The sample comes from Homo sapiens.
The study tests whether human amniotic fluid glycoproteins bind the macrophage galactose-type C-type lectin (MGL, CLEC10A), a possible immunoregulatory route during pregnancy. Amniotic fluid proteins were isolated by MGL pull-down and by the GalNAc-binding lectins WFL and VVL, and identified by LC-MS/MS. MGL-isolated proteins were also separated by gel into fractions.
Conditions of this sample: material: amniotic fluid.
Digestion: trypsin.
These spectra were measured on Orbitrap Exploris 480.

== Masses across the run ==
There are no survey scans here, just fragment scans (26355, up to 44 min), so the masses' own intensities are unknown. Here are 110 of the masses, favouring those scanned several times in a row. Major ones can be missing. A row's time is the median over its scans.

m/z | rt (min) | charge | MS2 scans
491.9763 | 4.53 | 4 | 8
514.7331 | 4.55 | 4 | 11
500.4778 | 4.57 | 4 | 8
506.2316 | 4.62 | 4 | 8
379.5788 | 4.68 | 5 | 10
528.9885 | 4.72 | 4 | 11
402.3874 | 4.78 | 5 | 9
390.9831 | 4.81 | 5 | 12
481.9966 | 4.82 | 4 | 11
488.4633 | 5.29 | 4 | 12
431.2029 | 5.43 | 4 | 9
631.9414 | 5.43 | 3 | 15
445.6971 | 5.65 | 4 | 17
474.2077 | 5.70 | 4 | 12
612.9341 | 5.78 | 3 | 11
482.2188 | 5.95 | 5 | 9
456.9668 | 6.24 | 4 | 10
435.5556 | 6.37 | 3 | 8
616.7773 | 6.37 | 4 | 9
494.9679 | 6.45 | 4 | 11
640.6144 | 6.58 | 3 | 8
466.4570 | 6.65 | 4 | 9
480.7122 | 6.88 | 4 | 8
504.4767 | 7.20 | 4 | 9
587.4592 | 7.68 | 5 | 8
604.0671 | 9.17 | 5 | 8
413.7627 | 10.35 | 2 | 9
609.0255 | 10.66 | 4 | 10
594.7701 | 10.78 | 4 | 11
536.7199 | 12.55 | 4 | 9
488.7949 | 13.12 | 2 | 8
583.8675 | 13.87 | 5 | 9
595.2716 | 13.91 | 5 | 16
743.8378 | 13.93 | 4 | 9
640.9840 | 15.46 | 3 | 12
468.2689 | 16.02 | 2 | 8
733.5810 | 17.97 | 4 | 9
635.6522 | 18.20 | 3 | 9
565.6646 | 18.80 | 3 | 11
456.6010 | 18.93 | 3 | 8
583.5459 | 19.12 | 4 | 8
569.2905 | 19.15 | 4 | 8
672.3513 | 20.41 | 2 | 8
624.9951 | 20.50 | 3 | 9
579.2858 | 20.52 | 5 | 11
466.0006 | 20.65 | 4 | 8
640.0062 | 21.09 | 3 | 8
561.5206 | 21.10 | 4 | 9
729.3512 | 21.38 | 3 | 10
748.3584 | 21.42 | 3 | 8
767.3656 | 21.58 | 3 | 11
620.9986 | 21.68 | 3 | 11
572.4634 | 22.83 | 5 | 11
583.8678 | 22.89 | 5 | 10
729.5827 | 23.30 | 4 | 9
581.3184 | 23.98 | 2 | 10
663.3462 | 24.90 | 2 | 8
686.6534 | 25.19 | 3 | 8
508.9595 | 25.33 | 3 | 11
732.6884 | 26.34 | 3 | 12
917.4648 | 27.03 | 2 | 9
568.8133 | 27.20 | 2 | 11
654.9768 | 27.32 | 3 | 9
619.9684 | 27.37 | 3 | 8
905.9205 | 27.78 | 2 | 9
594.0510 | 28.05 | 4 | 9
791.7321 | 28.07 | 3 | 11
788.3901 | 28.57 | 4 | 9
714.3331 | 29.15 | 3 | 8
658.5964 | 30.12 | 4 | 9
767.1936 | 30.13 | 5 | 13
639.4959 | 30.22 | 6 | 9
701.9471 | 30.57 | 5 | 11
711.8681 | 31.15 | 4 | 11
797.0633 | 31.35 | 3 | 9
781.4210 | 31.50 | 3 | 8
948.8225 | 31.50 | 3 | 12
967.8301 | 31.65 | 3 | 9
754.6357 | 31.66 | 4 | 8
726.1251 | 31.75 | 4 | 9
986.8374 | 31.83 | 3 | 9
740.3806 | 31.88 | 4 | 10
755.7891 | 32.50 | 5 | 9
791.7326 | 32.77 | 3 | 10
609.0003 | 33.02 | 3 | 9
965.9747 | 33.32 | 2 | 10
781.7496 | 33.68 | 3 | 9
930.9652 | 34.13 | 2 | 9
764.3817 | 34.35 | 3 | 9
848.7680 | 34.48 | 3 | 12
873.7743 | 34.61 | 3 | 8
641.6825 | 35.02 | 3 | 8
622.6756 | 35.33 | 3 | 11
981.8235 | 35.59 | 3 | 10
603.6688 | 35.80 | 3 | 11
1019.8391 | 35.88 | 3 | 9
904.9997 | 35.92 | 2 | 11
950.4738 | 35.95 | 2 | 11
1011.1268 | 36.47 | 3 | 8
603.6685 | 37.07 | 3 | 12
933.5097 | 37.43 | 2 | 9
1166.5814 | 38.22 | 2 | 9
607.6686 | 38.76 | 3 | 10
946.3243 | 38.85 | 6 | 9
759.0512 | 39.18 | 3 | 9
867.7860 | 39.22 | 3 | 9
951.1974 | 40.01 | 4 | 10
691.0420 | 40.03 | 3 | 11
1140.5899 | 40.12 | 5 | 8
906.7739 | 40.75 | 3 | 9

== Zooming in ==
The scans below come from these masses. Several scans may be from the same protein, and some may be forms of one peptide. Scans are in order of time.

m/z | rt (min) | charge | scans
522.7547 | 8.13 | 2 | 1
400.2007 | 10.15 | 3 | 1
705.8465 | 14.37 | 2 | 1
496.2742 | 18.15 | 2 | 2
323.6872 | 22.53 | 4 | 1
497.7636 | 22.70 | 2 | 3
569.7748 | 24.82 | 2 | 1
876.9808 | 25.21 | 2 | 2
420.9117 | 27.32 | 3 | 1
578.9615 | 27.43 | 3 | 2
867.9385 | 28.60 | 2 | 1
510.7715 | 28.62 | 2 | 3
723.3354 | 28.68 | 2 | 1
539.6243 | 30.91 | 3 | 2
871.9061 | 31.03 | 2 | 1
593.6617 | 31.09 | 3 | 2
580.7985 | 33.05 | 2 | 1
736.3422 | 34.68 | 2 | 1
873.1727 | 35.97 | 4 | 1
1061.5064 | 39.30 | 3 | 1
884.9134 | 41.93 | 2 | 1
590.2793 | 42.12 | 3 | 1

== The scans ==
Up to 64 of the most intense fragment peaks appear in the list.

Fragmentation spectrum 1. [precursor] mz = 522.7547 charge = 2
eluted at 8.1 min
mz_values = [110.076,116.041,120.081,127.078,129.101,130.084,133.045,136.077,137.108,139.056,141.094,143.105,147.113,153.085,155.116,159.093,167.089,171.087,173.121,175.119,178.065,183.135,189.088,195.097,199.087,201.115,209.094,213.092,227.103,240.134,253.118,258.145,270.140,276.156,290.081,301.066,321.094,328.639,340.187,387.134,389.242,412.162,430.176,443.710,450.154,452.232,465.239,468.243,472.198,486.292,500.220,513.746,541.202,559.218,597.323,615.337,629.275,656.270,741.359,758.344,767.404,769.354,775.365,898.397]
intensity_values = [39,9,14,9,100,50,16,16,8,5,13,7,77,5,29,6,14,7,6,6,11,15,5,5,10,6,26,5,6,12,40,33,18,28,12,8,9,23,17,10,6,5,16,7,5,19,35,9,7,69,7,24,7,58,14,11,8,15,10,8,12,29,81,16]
Candidate peptides:
1. (+26)-DKC(cam)EPLEK	probable, 85%
From: Alpha-1-acid glycoprotein 1 (ORM1, P02763) (or a close relative)
Identified fragments: 147.113 [y1], 276.156 [y2], 389.242 [y3], 486.292 [y4], 615.337 [y5], 775.365 [y6], 452.232 [y7(2+)], 430.176 [b3], 559.218 [b4], 656.270 [b5], 328.639 [b5(2+)], 769.354 [b6], 898.397 [b7], 129.101 [y1-H2O], 130.084 [y1-NH3], 258.145 [y2-H2O], 597.323 [y5-H2O], 758.344 [y6-NH3], 253.118 [b2-NH3], 412.162 [b3-H2O], 741.359 [a6], 513.746 [parent-H2O(2+)], 209.094 [internal-EP-H2O], 227.103 [internal-EP], 290.081 [internal-C(cam)E], 340.187 [internal-EPL], 387.134 [internal-C(cam)EP], 500.220 [internal-C(cam)EPL]

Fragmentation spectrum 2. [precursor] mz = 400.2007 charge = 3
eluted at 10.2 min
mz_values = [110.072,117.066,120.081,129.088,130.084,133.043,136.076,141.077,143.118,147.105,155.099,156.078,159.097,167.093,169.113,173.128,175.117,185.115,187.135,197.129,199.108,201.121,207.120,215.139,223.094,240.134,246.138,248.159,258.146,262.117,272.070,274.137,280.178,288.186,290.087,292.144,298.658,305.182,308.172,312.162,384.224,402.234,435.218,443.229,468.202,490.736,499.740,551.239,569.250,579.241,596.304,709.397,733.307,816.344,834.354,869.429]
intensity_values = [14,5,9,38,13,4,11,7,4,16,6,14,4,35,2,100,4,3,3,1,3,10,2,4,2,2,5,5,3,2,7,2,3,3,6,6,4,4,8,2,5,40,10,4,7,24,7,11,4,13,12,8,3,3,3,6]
Candidate peptides:
1. SLEC(cam)LH(cam)PGTK	probable, 90%
From: Complement factor I (CFI, P05156)
Identified fragments: 248.159 [y2], 305.182 [y3], 402.234 [y4], 298.658 [y5(2+)], 709.397 [y6], 869.429 [y7], 435.218 [y7(2+)], 499.740 [y8(2+)], 201.121 [b2], 130.084 [y1-NH3], 384.224 [y4-H2O], 490.736 [y8-H2O(2+)], 173.128 [a2], 280.178 [internal-LH(cam)-CO], 308.172 [internal-LH(cam)], 468.202 [internal-C(cam)LH(cam)], 110.072 [Imm-H], 133.043 [Imm-C(cam)]

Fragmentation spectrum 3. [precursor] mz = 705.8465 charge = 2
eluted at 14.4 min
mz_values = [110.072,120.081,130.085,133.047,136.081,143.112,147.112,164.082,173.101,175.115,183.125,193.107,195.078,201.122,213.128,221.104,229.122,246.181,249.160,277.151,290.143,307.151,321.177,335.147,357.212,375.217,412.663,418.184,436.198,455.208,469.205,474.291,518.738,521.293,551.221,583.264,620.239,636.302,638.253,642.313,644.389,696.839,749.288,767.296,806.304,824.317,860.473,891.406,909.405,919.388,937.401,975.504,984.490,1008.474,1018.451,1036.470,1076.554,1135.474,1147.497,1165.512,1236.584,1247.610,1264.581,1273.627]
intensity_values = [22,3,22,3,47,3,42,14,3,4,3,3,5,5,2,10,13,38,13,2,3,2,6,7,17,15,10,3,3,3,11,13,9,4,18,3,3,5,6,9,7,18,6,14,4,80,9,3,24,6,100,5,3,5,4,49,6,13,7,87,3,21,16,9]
Candidate peptides:
1. (+26)-HGNTDSEGIVEVK	probable, 85%
From: Complement factor I (CFI, P05156)
Identified fragments: 147.112 [y1], 246.181 [y2], 474.291 [y4], 860.473 [y8], 975.504 [y9], 1076.554 [y10], 1247.610 [y12], 164.082 [b1], 221.104 [b2], 335.147 [b3], 436.198 [b4], 551.221 [b5], 638.253 [b6], 767.296 [b7], 824.317 [b8], 412.663 [b8(2+)], 937.401 [b9], 469.205 [b9(2+)], 1036.470 [b10], 518.738 [b10(2+)], 1165.512 [b11], 583.264 [b11(2+)], 1264.581 [b12], 130.085 [y1-NH3], 357.212 [y3-H2O], 418.184 [b4-H2O], 620.239 [b6-H2O], 749.288 [b7-H2O], 806.304 [b8-H2O], 919.388 [b9-H2O], 1018.451 [b10-H2O], 1147.497 [b11-H2O], 193.107 [a2], 307.151 [a3], 909.405 [a9], 1008.474 [a10], 1236.584 [a12], 696.839 [parent-H2O(2+)], 110.072 [Imm-H]

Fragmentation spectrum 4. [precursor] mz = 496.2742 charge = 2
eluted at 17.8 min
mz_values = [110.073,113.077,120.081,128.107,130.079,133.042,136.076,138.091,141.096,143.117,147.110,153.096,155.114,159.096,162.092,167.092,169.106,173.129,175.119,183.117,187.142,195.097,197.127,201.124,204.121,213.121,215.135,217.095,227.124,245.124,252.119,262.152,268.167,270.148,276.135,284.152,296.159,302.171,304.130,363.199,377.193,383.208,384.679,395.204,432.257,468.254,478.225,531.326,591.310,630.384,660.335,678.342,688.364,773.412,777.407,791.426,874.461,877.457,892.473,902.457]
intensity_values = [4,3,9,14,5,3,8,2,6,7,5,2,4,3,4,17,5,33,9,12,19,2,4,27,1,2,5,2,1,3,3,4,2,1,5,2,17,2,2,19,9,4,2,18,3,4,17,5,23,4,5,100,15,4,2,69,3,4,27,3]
Candidate peptides: none found

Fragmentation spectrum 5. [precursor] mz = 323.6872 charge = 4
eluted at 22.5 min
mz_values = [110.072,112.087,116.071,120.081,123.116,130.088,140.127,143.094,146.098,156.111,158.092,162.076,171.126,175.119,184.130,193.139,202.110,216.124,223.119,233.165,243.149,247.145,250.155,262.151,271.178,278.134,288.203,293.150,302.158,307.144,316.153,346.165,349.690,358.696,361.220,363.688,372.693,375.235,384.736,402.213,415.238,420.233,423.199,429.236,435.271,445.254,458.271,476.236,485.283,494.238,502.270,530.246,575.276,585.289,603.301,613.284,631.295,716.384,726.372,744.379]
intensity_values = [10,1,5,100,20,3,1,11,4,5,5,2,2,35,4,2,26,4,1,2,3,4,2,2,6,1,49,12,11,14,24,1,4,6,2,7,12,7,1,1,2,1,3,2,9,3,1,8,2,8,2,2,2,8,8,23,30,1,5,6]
Candidate peptides:
1. (cam)-EHVAHLLFLR	uncertain, 60%
2. EH(cam)VAHLLFLR	outside chance, 10%
These differ only in where the modification sits.
From: Alpha-1-acid glycoprotein 2 (ORM2, P19652), if the peptide is right
Identified fragments, taking the likeliest candidate: 175.119 [y1], 288.203 [y2], 435.271 [y3], 423.199 [b3], 494.238 [b4], 631.295 [b5], 316.153 [b5(2+)], 744.379 [b6], 372.693 [b6(2+)], 429.236 [b7(2+)], 158.092 [y1-NH3], 271.178 [y2-NH3], 613.284 [b5-H2O], 307.144 [b5-H2O(2+)], 726.372 [b6-H2O], 363.688 [b6-H2O(2+)], 420.233 [b7-H2O(2+)], 603.301 [a5], 716.384 [a6], 110.072 [Imm-H], 112.087 [Imm-R-NH3], 120.081 [Imm-F]

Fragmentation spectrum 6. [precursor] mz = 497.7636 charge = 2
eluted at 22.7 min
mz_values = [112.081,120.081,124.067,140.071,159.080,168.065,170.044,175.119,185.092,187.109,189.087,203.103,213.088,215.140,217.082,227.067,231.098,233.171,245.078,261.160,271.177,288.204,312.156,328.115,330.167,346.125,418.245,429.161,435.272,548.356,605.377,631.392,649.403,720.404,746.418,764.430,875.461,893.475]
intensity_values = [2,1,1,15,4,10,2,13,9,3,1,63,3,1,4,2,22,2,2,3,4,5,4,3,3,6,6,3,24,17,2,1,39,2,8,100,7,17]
Candidate peptides:
1. TEDTIFLR	secure, 99%
From: Alpha-1-acid glycoprotein 1 (ORM1, P02763) (or a close relative)
Identified fragments: 175.119 [y1], 288.204 [y2], 435.272 [y3], 548.356 [y4], 649.403 [y5], 764.430 [y6], 893.475 [y7], 231.098 [b2], 346.125 [b3], 271.177 [y2-NH3], 418.245 [y3-NH3], 631.392 [y5-H2O], 746.418 [y6-H2O], 875.461 [y7-H2O], 213.088 [b2-H2O], 328.115 [b3-H2O], 429.161 [b4-H2O], 203.103 [a2], 189.087 [internal-DT-CO], 215.140 [internal-TI], 217.082 [internal-DT], 227.067 [internal-ED-H2O], 245.078 [internal-ED], 261.160 [internal-IF], 312.156 [internal-DTI-H2O], 330.167 [internal-DTI], 120.081 [Imm-F]

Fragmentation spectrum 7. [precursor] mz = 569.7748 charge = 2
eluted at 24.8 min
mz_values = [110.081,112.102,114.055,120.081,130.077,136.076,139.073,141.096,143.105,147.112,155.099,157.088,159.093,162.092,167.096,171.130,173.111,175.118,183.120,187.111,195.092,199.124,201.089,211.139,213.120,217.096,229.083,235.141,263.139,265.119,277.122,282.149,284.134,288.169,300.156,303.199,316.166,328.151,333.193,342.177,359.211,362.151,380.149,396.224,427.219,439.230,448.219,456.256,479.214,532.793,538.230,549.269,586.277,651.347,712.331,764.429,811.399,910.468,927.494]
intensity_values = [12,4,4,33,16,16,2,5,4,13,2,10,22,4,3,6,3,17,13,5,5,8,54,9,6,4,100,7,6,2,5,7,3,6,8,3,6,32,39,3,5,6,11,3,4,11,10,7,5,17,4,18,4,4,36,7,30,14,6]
Candidate peptides:
1. (+26)-SDVVYTDWK	probable, 85%
From: Alpha-1-acid glycoprotein 1 (ORM1, P02763)
Identified fragments: 147.112 [y1], 333.193 [y2], 448.219 [y3], 549.269 [y4], 712.331 [y5], 811.399 [y6], 910.468 [y7], 114.055 [b1], 229.083 [b2], 328.151 [b3], 427.219 [b4], 316.166 [y2-NH3], 201.089 [a2], 300.156 [a3], 263.139 [internal-VY], 265.119 [internal-YT], 479.214 [internal-VYTD], 136.076 [Imm-Y], 159.093 [Imm-W]

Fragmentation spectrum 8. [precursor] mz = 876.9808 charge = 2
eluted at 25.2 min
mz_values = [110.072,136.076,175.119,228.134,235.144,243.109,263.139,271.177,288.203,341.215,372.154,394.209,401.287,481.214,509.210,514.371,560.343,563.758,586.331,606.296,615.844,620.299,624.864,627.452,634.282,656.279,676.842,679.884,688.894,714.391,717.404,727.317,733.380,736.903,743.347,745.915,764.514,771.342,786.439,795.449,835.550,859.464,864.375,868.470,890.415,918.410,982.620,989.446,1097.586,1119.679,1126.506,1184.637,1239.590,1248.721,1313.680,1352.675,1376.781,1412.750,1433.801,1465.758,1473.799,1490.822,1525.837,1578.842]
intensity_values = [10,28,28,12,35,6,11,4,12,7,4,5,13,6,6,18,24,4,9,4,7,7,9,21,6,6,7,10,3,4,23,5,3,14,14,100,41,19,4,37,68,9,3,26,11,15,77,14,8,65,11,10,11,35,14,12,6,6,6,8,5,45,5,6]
Candidate peptides:
1. YVGGQEHFAHLLILR	secure, 99%
From: Alpha-1-acid glycoprotein 1 (ORM1, P02763)
Identified fragments: 175.119 [y1], 288.203 [y2], 401.287 [y3], 514.371 [y4], 627.452 [y5], 764.514 [y6], 835.550 [y7], 982.620 [y8], 1119.679 [y9], 560.343 [y9(2+)], 1248.721 [y10], 624.864 [y10(2+)], 1376.781 [y11], 688.894 [y11(2+)], 1433.801 [y12], 717.404 [y12(2+)], 1490.822 [y13], 745.915 [y13(2+)], 795.449 [y14(2+)], 263.139 [b2], 634.282 [b6], 771.342 [b7], 918.410 [b8], 989.446 [b9], 1126.506 [b10], 563.758 [b10(2+)], 1239.590 [b11], 620.299 [b11(2+)], 1352.675 [b12], 676.842 [b12(2+)], 1465.758 [b13], 733.380 [b13(2+)], 1578.842 [b14], 271.177 [y2-NH3], 679.884 [y11-H2O(2+)], 1473.799 [y13-NH3], 736.903 [y13-H2O(2+)], 786.439 [y14-H2O(2+)], 235.144 [a2], 743.347 [a7], 890.415 [a8], 868.470 [parent-NH3(2+)], 243.109 [internal-GGQ], 372.154 [internal-GGQE], 110.072 [Imm-H], 136.076 [Imm-Y]

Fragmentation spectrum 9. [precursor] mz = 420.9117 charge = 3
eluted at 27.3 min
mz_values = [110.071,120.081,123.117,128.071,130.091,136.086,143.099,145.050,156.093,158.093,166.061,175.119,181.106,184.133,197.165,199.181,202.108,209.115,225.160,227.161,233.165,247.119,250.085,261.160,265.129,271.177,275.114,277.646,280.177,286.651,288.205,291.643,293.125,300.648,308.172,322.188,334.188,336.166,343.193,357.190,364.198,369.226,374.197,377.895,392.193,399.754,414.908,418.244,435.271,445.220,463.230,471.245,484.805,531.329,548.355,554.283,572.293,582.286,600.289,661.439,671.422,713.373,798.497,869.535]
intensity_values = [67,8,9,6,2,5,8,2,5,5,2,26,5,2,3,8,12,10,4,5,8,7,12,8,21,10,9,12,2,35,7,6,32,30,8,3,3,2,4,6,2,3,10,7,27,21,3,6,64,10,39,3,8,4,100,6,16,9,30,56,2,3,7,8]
Candidate peptides:
1. (+26)-EHVAHLLFLR	probable, 85%
From: Alpha-1-acid glycoprotein 2 (ORM2, P19652)
Identified fragments: 175.119 [y1], 288.205 [y2], 435.271 [y3], 548.355 [y4], 661.439 [y5], 798.497 [y6], 399.754 [y6(2+)], 869.535 [y7], 484.805 [y8(2+)], 369.226 [y9(3+)], 293.125 [b2], 392.193 [b3], 463.230 [b4], 600.289 [b5], 300.648 [b5(2+)], 713.373 [b6], 357.190 [b6(2+)], 158.093 [y1-NH3], 271.177 [y2-NH3], 418.244 [y3-NH3], 531.329 [y4-NH3], 275.114 [b2-H2O], 445.220 [b4-H2O], 291.643 [b5-H2O(2+)], 128.071 [a1], 265.129 [a2], 364.198 [a3], 572.293 [a5], 414.908 [parent-H2O(3+)], 233.165 [internal-LF-CO], 261.160 [internal-LF], 308.172 [internal-HVA], 322.188 [internal-AHL], 110.071 [Imm-H], 120.081 [Imm-F]

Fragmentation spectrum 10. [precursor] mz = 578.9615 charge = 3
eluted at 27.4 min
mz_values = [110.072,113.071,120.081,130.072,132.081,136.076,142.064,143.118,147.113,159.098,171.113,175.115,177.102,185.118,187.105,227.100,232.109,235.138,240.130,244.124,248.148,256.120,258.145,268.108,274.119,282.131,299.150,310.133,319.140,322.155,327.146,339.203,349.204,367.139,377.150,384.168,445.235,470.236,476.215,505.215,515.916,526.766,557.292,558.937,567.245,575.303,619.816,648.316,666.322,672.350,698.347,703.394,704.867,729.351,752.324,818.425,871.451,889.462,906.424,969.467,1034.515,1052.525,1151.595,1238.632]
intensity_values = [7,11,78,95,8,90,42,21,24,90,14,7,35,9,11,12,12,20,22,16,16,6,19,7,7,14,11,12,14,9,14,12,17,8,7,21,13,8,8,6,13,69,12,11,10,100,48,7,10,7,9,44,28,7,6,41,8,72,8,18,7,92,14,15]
Candidate peptides:
1. (+26)-NWGLSVYADKPETTK	favoured, 75%
From: Alpha-1-acid glycoprotein 1 (ORM1, P02763), if the peptide is right
Identified fragments: 147.113 [y1], 575.303 [y5], 703.394 [y6], 818.425 [y7], 889.462 [y8], 445.235 [y8(2+)], 1052.525 [y9], 526.766 [y9(2+)], 1151.595 [y10], 1238.632 [y11], 619.816 [y11(2+)], 704.867 [y13(2+)], 327.146 [b2], 384.168 [b3], 557.292 [y5-H2O], 871.451 [y8-H2O], 1034.515 [y9-H2O], 367.139 [b3-NH3], 666.322 [b6-NH3], 113.071 [a1], 299.150 [a2], 143.118 [internal-GL-CO], 171.113 [internal-GL], 258.145 [internal-GLS], 136.076 [Imm-Y]

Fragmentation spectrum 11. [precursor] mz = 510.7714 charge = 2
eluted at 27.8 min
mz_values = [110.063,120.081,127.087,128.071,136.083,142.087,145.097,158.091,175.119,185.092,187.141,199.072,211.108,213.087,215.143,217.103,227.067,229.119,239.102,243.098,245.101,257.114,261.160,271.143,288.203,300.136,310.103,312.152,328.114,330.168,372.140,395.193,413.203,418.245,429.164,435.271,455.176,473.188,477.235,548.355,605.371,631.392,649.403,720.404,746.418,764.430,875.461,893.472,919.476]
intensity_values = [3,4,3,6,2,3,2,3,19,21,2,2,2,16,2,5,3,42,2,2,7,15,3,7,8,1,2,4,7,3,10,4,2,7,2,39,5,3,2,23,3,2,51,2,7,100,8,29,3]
Compared with scan 6, the neutral mass is about 26.02 Da heavier. The peaks in common include scan 6's y1, y2, y3, y4, y5, y6 and y7. Shifted by that mass: scan 6's b2 to 257.114, b3 to 372.140.
Candidate peptides:
1. (+26)-TEDTIFLR	probable, 85%
From: Alpha-1-acid glycoprotein 1 (ORM1, P02763) (or a close relative)
Identified fragments: 175.119 [y1], 288.203 [y2], 435.271 [y3], 548.355 [y4], 649.403 [y5], 764.430 [y6], 893.472 [y7], 128.071 [b1], 257.114 [b2], 372.140 [b3], 473.188 [b4], 158.091 [y1-NH3], 418.245 [y3-NH3], 631.392 [y5-H2O], 746.418 [y6-H2O], 875.461 [y7-H2O], 239.102 [b2-H2O], 455.176 [b4-H2O], 229.119 [a2], 261.160 [internal-IF], 330.168 [internal-DTI], 477.235 [internal-DTIF], 120.081 [Imm-F]

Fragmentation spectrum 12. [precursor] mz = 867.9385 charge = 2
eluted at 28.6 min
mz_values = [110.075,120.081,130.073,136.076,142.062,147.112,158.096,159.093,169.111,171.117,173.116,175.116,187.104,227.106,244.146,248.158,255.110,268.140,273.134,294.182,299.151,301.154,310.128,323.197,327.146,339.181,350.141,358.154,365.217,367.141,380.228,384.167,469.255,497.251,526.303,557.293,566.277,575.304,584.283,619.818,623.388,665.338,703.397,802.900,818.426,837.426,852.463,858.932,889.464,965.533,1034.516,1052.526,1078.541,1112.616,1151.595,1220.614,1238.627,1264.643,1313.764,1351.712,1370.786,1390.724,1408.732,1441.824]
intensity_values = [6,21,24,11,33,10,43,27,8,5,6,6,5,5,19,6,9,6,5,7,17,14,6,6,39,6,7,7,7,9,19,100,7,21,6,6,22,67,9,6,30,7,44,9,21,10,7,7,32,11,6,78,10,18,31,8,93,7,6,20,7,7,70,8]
Candidate peptides:
1. (+26)-NWGLSVYADKPETTK	probable, 85%
From: Alpha-1-acid glycoprotein 1 (ORM1, P02763)
Identified fragments: 147.112 [y1], 248.158 [y2], 575.304 [y5], 703.397 [y6], 818.426 [y7], 889.464 [y8], 1052.526 [y9], 1151.595 [y10], 1238.627 [y11], 619.818 [y11(2+)], 1351.712 [y12], 1408.732 [y13], 327.146 [b2], 384.167 [b3], 497.251 [b4], 584.283 [b5], 557.293 [y5-H2O], 1034.516 [y9-H2O], 1220.614 [y11-H2O], 1390.724 [y13-H2O], 367.141 [b3-NH3], 566.277 [b5-H2O], 665.338 [b6-H2O], 299.151 [a2], 469.255 [a4], 858.932 [parent-H2O(2+)], 136.076 [Imm-Y], 159.093 [Imm-W]

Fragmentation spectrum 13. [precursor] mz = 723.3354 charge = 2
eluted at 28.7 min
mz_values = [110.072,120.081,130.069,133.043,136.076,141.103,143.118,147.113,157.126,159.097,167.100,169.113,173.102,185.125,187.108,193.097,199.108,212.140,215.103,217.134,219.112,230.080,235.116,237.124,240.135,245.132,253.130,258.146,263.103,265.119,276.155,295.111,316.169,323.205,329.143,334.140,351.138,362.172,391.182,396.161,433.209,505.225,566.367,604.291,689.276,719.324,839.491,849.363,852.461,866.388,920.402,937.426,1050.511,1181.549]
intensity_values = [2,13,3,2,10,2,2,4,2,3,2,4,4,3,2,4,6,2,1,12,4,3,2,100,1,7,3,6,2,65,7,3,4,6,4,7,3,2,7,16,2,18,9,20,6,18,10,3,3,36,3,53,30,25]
Candidate peptides:
1. TYMLAFDVNDEK	secure, 99%
From: Alpha-1-acid glycoprotein 1 (ORM1, P02763)
Identified fragments: 147.113 [y1], 276.155 [y2], 391.182 [y3], 505.225 [y4], 604.291 [y5], 719.324 [y6], 866.388 [y7], 937.426 [y8], 1050.511 [y9], 1181.549 [y10], 265.119 [b2], 396.161 [b3], 258.146 [y2-H2O], 849.363 [y7-NH3], 920.402 [y8-NH3], 237.124 [a2], 187.108 [internal-DV-CO], 215.103 [internal-DV], 219.112 [internal-AF], 245.132 [internal-ML], 263.103 [internal-FD], 295.111 [internal-YM], 316.169 [internal-MLA], 329.143 [internal-DVN], 334.140 [internal-AFD], 362.172 [internal-FDV], 433.209 [internal-AFDV], 120.081 [Imm-F], 136.076 [Imm-Y]

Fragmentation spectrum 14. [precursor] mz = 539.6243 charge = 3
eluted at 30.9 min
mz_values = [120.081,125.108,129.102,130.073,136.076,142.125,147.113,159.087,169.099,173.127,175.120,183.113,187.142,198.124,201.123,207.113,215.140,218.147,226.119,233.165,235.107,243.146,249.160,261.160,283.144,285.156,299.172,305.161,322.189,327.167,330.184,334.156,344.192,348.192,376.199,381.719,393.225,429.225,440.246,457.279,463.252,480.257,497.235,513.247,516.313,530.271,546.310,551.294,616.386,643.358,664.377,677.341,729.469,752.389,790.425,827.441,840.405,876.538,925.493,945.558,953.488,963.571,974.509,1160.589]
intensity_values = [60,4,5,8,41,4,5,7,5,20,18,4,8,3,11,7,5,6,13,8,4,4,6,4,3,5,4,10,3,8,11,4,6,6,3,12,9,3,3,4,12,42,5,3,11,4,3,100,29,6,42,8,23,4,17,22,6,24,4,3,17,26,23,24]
Candidate peptides:
1. ITGK(cam)WFYIASAFR	favoured, 70%
From: Alpha-1-acid glycoprotein 1 (ORM1, P02763) (or a close relative), if the peptide is right
Identified fragments: 175.120 [y1], 322.189 [y2], 393.225 [y3], 480.257 [y4], 551.294 [y5], 664.377 [y6], 827.441 [y7], 974.509 [y8], 1160.589 [y9], 752.389 [y12(2+)], 215.140 [b2], 457.279 [b4], 643.358 [b5], 790.425 [b6], 953.488 [b7], 305.161 [y2-NH3], 376.199 [y3-NH3], 440.246 [b4-NH3], 187.142 [a2], 925.493 [a7], 243.146 [internal-GK(cam)], 334.156 [internal-WF], 344.192 [internal-TGK(cam)], 348.192 [internal-YIA], 429.225 [internal-GK(cam)W], 530.271 [internal-TGK(cam)W], 120.081 [Imm-F], 136.076 [Imm-Y]

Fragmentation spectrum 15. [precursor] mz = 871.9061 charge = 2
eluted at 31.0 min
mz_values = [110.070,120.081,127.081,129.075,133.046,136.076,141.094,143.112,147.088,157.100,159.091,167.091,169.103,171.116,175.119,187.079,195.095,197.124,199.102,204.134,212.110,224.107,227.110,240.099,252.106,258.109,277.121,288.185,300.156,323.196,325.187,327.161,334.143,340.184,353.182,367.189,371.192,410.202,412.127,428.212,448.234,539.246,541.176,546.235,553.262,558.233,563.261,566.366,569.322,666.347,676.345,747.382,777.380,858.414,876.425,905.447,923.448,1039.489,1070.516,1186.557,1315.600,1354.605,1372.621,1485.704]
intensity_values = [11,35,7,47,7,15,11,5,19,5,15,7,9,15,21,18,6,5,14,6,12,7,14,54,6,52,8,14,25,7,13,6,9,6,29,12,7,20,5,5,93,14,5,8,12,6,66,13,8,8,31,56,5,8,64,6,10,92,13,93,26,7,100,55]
Candidate peptides:
1. EQLGEFYEALDC(cam)LR	secure, 99%
From: Alpha-1-acid glycoprotein 1 (ORM1, P02763)
Identified fragments: 175.119 [y1], 448.234 [y3], 563.261 [y4], 676.345 [y5], 747.382 [y6], 876.425 [y7], 1039.489 [y8], 1186.557 [y9], 1315.600 [y10], 1372.621 [y11], 1485.704 [y12], 258.109 [b2], 371.192 [b3], 428.212 [b4], 546.235 [y4-NH3], 858.414 [y7-H2O], 1354.605 [y11-H2O], 240.099 [b2-H2O], 353.182 [b3-H2O], 410.202 [b4-H2O], 539.246 [b5-H2O], 277.121 [internal-EF], 300.156 [internal-LGE], 334.143 [internal-GEF], 120.081 [Imm-F], 136.076 [Imm-Y]

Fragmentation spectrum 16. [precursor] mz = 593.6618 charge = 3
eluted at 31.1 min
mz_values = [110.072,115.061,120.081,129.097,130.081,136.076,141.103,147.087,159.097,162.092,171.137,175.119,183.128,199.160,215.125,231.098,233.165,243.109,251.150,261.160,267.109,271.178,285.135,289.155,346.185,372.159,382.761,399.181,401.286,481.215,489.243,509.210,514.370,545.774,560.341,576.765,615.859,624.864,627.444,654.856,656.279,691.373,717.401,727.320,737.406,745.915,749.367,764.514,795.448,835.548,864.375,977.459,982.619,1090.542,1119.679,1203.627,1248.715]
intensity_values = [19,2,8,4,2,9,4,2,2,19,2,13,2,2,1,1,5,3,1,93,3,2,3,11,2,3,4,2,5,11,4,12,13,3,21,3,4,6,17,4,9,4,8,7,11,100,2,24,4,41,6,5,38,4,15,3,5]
Relative to scan 8, this peptide measures about 26.02 Da heavier. Recurring here: scan 8's y8, y9, y9(2+), y10, y10(2+), y12(2+), y13(2+) and y14(2+). Shifted by that mass, divided by the ion's charge: scan 8's b2 to 289.155, b10(2+) to 576.765.
Candidate peptides:
1. (+26)-YVGGQEHFAHLLILR	probable, 85%
From: Alpha-1-acid glycoprotein 1 (ORM1, P02763)
Identified fragments: 175.119 [y1], 401.286 [y3], 514.370 [y4], 764.514 [y6], 382.761 [y6(2+)], 835.548 [y7], 982.619 [y8], 1119.679 [y9], 560.341 [y9(2+)], 1248.715 [y10], 624.864 [y10(2+)], 717.401 [y12(2+)], 745.915 [y13(2+)], 795.448 [y14(2+)], 289.155 [b2], 399.181 [b7(2+)], 576.765 [b10(2+)], 271.178 [y2-NH3], 615.859 [y10-H2O(2+)], 737.406 [y13-NH3(2+)], 162.092 [a1], 261.160 [a2], 243.109 [internal-GGQ], 251.150 [internal-HL], 267.109 [internal-EH], 285.135 [internal-HF], 110.072 [Imm-H], 120.081 [Imm-F], 136.076 [Imm-Y]

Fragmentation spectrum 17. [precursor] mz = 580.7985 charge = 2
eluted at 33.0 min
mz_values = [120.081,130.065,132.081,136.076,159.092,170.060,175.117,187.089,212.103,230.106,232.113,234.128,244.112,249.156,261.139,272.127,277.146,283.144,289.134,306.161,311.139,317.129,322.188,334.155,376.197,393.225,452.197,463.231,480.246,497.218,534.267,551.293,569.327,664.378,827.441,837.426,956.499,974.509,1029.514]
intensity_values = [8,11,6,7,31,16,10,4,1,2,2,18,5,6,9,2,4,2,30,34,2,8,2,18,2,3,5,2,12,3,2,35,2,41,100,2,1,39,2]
Candidate peptides:
1. WFYIASAFR	secure, 99%
From: Alpha-1-acid glycoprotein 1 (ORM1, P02763) (or a close relative)
Identified fragments: 175.117 [y1], 322.188 [y2], 393.225 [y3], 551.293 [y5], 664.378 [y6], 827.441 [y7], 974.509 [y8], 334.155 [b2], 497.218 [b3], 376.197 [y3-NH3], 463.231 [y4-NH3], 534.267 [y5-NH3], 956.499 [y8-H2O], 306.161 [a2], 283.144 [internal-FY-CO], 311.139 [internal-FY], 120.081 [Imm-F], 136.076 [Imm-Y], 159.092 [Imm-W]

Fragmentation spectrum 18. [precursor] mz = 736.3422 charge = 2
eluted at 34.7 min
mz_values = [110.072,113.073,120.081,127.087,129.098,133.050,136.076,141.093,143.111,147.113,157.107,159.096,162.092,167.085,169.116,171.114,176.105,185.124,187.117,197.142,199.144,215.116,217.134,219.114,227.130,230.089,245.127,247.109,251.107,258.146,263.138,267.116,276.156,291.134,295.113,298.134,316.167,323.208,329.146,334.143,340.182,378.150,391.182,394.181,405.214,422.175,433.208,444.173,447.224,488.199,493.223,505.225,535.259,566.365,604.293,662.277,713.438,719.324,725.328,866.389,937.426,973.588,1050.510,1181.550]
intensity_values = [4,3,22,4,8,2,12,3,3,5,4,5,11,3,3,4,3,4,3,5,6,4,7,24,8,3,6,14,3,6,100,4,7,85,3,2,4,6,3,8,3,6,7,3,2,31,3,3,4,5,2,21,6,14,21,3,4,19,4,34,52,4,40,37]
Compared with scan 13, this peptide measures about 26.01 Da heavier. Recurring here: that scan's y3, y4, y5, y6, y7, y8, y9 and y10. Shifted by that mass: that scan's b2 to 291.134, b3 to 422.175.
Candidate peptides:
1. (+26)-TYMLAFDVNDEK	favoured, 65%
From: Alpha-1-acid glycoprotein 1 (ORM1, P02763), if the peptide is right
Identified fragments: 147.113 [y1], 276.156 [y2], 391.182 [y3], 505.225 [y4], 604.293 [y5], 719.324 [y6], 866.389 [y7], 937.426 [y8], 1050.510 [y9], 1181.550 [y10], 291.134 [b2], 422.175 [b3], 535.259 [b4], 258.146 [y2-H2O], 488.199 [y4-NH3], 263.138 [a2], 394.181 [a3], 219.114 [internal-AF], 267.116 [internal-YM-CO], 295.113 [internal-YM], 316.167 [internal-MLA], 329.146 [internal-DVN], 433.208 [internal-AFDV], 444.173 [internal-DVND], 447.224 [internal-LAFD], 120.081 [Imm-F], 136.076 [Imm-Y]

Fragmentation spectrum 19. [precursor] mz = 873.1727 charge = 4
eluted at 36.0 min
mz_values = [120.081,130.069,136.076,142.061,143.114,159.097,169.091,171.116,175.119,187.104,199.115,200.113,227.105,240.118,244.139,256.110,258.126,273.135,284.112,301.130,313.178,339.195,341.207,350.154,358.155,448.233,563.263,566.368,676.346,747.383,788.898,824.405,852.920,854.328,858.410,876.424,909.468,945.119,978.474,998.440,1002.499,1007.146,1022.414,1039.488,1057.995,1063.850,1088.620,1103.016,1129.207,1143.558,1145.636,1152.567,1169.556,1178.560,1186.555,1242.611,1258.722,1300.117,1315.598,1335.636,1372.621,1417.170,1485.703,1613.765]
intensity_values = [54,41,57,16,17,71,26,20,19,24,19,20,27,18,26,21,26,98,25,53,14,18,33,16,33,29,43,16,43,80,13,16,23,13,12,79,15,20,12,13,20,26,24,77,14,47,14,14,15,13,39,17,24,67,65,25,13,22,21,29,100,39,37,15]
Candidate peptides:
1. NWGLSVYADKPETTK(cam)EQLGEFYEALDC(cam)LR	uncertain, 45%
2. NWGLSVYADKPETTKE(cam)QLGEFYEALDC(cam)LR	outside chance, 10%
3. NWGLSVYADKPE(cam)TTKEQLGEFYEALDC(cam)LR	outside chance, 10%
These differ only in where the modification sits.
From: Alpha-1-acid glycoprotein 1 (ORM1, P02763), if the peptide is right
Identified fragments, taking the likeliest candidate: 175.119 [y1], 448.233 [y3], 563.263 [y4], 676.346 [y5], 747.383 [y6], 876.424 [y7], 1039.488 [y8], 1186.555 [y9], 1315.598 [y10], 1372.621 [y11], 1485.703 [y12], 1613.765 [y13], 1178.560 [y19(2+)], 1242.611 [y20(2+)], 1300.117 [y21(2+)], 1335.636 [y22(2+)], 1417.170 [y23(2+)], 945.119 [y23(3+)], 1007.146 [y25(3+)], 1063.850 [y27(3+)], 301.130 [b2], 358.155 [b3], 1152.567 [b20(2+)], 858.410 [y7-H2O], 1169.556 [y19-H2O(2+)], 1143.558 [b20-H2O(2+)], 273.135 [a2], 120.081 [Imm-F], 136.076 [Imm-Y]

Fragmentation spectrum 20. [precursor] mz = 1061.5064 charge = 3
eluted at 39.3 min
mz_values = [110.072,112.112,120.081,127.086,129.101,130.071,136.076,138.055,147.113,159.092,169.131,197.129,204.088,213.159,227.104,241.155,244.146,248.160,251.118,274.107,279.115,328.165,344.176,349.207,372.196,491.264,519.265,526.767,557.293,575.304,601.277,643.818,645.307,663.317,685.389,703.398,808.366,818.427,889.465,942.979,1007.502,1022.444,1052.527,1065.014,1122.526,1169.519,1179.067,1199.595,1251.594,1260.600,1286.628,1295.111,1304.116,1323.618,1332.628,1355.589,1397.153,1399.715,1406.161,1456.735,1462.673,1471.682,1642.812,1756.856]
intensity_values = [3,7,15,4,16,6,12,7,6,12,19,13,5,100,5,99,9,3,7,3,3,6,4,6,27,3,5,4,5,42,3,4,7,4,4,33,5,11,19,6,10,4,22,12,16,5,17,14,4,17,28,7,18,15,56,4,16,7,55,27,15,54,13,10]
Candidate peptides:
1. (+26)-TLMFGSYLDDEKNWGLSFYADKPETTK	favoured, 80%
From: Alpha-1-acid glycoprotein 2 (ORM2, P19652), if the peptide is right
Identified fragments: 147.113 [y1], 248.160 [y2], 349.207 [y3], 575.304 [y5], 703.398 [y6], 818.427 [y7], 889.465 [y8], 1052.527 [y9], 526.767 [y9(2+)], 1199.595 [y10], 1286.628 [y11], 643.818 [y11(2+)], 1399.715 [y12], 1456.735 [y13], 1642.812 [y14], 1756.856 [y15], 942.979 [y16(2+)], 1007.502 [y17(2+)], 1065.014 [y18(2+)], 1122.526 [y19(2+)], 1179.067 [y20(2+)], 1260.600 [y21(2+)], 1304.116 [y22(2+)], 1332.628 [y23(2+)], 1406.161 [y24(2+)], 1471.682 [y25(2+)], 241.155 [b2], 372.196 [b3], 519.265 [b4], 663.317 [b6], 1169.519 [b10], 129.101 [y1-H2O], 557.293 [y5-H2O], 685.389 [y6-H2O], 1251.594 [y21-H2O(2+)], 1295.111 [y22-H2O(2+)], 1323.618 [y23-H2O(2+)], 1397.153 [y24-H2O(2+)], 1462.673 [y25-H2O(2+)], 645.307 [b6-H2O], 808.366 [b7-H2O], 213.159 [a2], 227.104 [internal-PE], 279.115 [internal-MF], 120.081 [Imm-F], 136.076 [Imm-Y], 159.092 [Imm-W]

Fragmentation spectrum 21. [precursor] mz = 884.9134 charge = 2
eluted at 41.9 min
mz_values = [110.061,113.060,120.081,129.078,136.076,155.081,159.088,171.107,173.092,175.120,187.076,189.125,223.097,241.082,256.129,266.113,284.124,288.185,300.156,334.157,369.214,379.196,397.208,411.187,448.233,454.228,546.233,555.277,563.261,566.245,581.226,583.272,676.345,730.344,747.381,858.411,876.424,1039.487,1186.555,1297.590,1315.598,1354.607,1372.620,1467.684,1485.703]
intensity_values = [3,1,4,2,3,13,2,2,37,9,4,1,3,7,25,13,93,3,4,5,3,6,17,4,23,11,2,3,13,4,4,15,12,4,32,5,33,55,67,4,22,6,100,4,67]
Against scan 15, the neutral mass is about 26.01 Da heavier. The peaks in common include scan 15's y5, y6, y7, y8, y9, y10, y11 and y12. Shifted by that mass: scan 15's b2 to 284.124, b3 to 397.208, b4 to 454.228.
Candidate peptides:
1. (+26)-EQLGEFYEALDC(cam)LR	probable, 85%
From: Alpha-1-acid glycoprotein 1 (ORM1, P02763)
Identified fragments: 175.120 [y1], 448.233 [y3], 563.261 [y4], 676.345 [y5], 747.381 [y6], 876.424 [y7], 1039.487 [y8], 1186.555 [y9], 1315.598 [y10], 1372.620 [y11], 1485.703 [y12], 284.124 [b2], 397.208 [b3], 454.228 [b4], 583.272 [b5], 730.344 [b6], 546.233 [y4-NH3], 858.411 [y7-H2O], 1297.590 [y10-H2O], 1354.607 [y11-H2O], 1467.684 [y12-H2O], 266.113 [b2-H2O], 379.196 [b3-H2O], 566.245 [b5-NH3], 256.129 [a2], 369.214 [a3], 555.277 [a5], 300.156 [internal-LGE], 120.081 [Imm-F], 136.076 [Imm-Y]

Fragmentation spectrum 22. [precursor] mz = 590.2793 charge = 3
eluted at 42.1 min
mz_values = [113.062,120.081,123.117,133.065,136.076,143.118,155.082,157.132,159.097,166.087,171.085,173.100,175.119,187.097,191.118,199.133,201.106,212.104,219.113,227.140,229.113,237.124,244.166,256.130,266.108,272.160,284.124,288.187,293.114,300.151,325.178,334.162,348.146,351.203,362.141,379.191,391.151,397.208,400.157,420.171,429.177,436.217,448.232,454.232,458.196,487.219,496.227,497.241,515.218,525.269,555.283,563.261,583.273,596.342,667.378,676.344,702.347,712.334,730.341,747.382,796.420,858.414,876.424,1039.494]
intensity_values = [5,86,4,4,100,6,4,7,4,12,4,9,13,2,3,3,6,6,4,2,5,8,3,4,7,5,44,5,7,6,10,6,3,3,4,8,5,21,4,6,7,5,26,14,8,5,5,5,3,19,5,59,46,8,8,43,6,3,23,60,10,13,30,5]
The same neutral mass as scan 21, in a different charge state and at about the same time. Shared peaks include that scan's b6, y1, y3, y4, y5, y6, y7 and y8.
Candidate peptides:
1. (+26)-EQLGEFYEALDC(cam)LR	probable, 90%
From: Alpha-1-acid glycoprotein 1 (ORM1, P02763)
Identified fragments: 175.119 [y1], 448.232 [y3], 563.261 [y4], 676.344 [y5], 747.382 [y6], 876.424 [y7], 1039.494 [y8], 284.124 [b2], 397.208 [b3], 454.232 [b4], 583.273 [b5], 730.341 [b6], 858.414 [y7-H2O], 436.217 [b4-H2O], 712.334 [b6-H2O], 256.130 [a2], 702.347 [a6], 293.114 [internal-YE], 120.081 [Imm-F], 136.076 [Imm-Y]

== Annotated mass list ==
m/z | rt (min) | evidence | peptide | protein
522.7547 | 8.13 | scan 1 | (+26)-DKC(cam)EPLEK | ORM1 (or a close relative)
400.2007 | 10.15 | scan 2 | SLEC(cam)LH(cam)PGTK | CFI
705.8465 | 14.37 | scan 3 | (+26)-HGNTDSEGIVEVK | CFI
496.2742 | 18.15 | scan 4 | unlabelled | -
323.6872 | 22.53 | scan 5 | (cam)-EHVAHLLFLR (uncertain) | ORM2, if the peptide is right
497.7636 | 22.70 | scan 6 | TEDTIFLR | ORM1 (or a close relative)
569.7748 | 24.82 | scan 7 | (+26)-SDVVYTDWK | ORM1
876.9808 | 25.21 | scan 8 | YVGGQEHFAHLLILR | ORM1
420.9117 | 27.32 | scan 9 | (+26)-EHVAHLLFLR | ORM2
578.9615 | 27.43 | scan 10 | (+26)-NWGLSVYADKPETTK (uncertain) | ORM1, if the peptide is right
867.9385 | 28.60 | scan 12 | (+26)-NWGLSVYADKPETTK | ORM1
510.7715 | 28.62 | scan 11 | (+26)-TEDTIFLR | ORM1 (or a close relative)
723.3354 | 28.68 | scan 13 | TYMLAFDVNDEK | ORM1
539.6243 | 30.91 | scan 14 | ITGK(cam)WFYIASAFR (uncertain) | ORM1 (or a close relative), if the peptide is right
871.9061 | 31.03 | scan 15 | EQLGEFYEALDC(cam)LR | ORM1
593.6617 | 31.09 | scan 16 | (+26)-YVGGQEHFAHLLILR | ORM1
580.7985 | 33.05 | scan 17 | WFYIASAFR | ORM1 (or a close relative)
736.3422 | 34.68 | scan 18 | (+26)-TYMLAFDVNDEK (uncertain) | ORM1, if the peptide is right
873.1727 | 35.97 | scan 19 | NWGLSVYADKPETTK(cam)EQLGEFYEALDC(cam)LR (only a guess) | ORM1, if the peptide is right
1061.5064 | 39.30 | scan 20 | (+26)-TLMFGSYLDDEKNWGLSFYADKPETTK (uncertain) | ORM2, if the peptide is right
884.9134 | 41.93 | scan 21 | (+26)-EQLGEFYEALDC(cam)LR | ORM1
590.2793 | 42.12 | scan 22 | (+26)-EQLGEFYEALDC(cam)LR | ORM1

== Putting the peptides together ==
- Scans 1, 6, 7, 8, 11, 12, 13, 15, 16, 17, 21 and 22: 8 peptides of Alpha-1-acid glycoprotein 1 (ORM1, P02763). These scans cover residues 43-51, 74-81, 109-123, 127-167, 171-179 and 181-188 of its 201 residues. 3 of the peptides could also come from a close relative. Scans 10, 14, 18 and 19 may belong here too.
- Scans 2 and 3: 2 peptides of Complement factor I (CFI, P05156). These scans cover residues 90-99 and 118-130 of its 583 residues.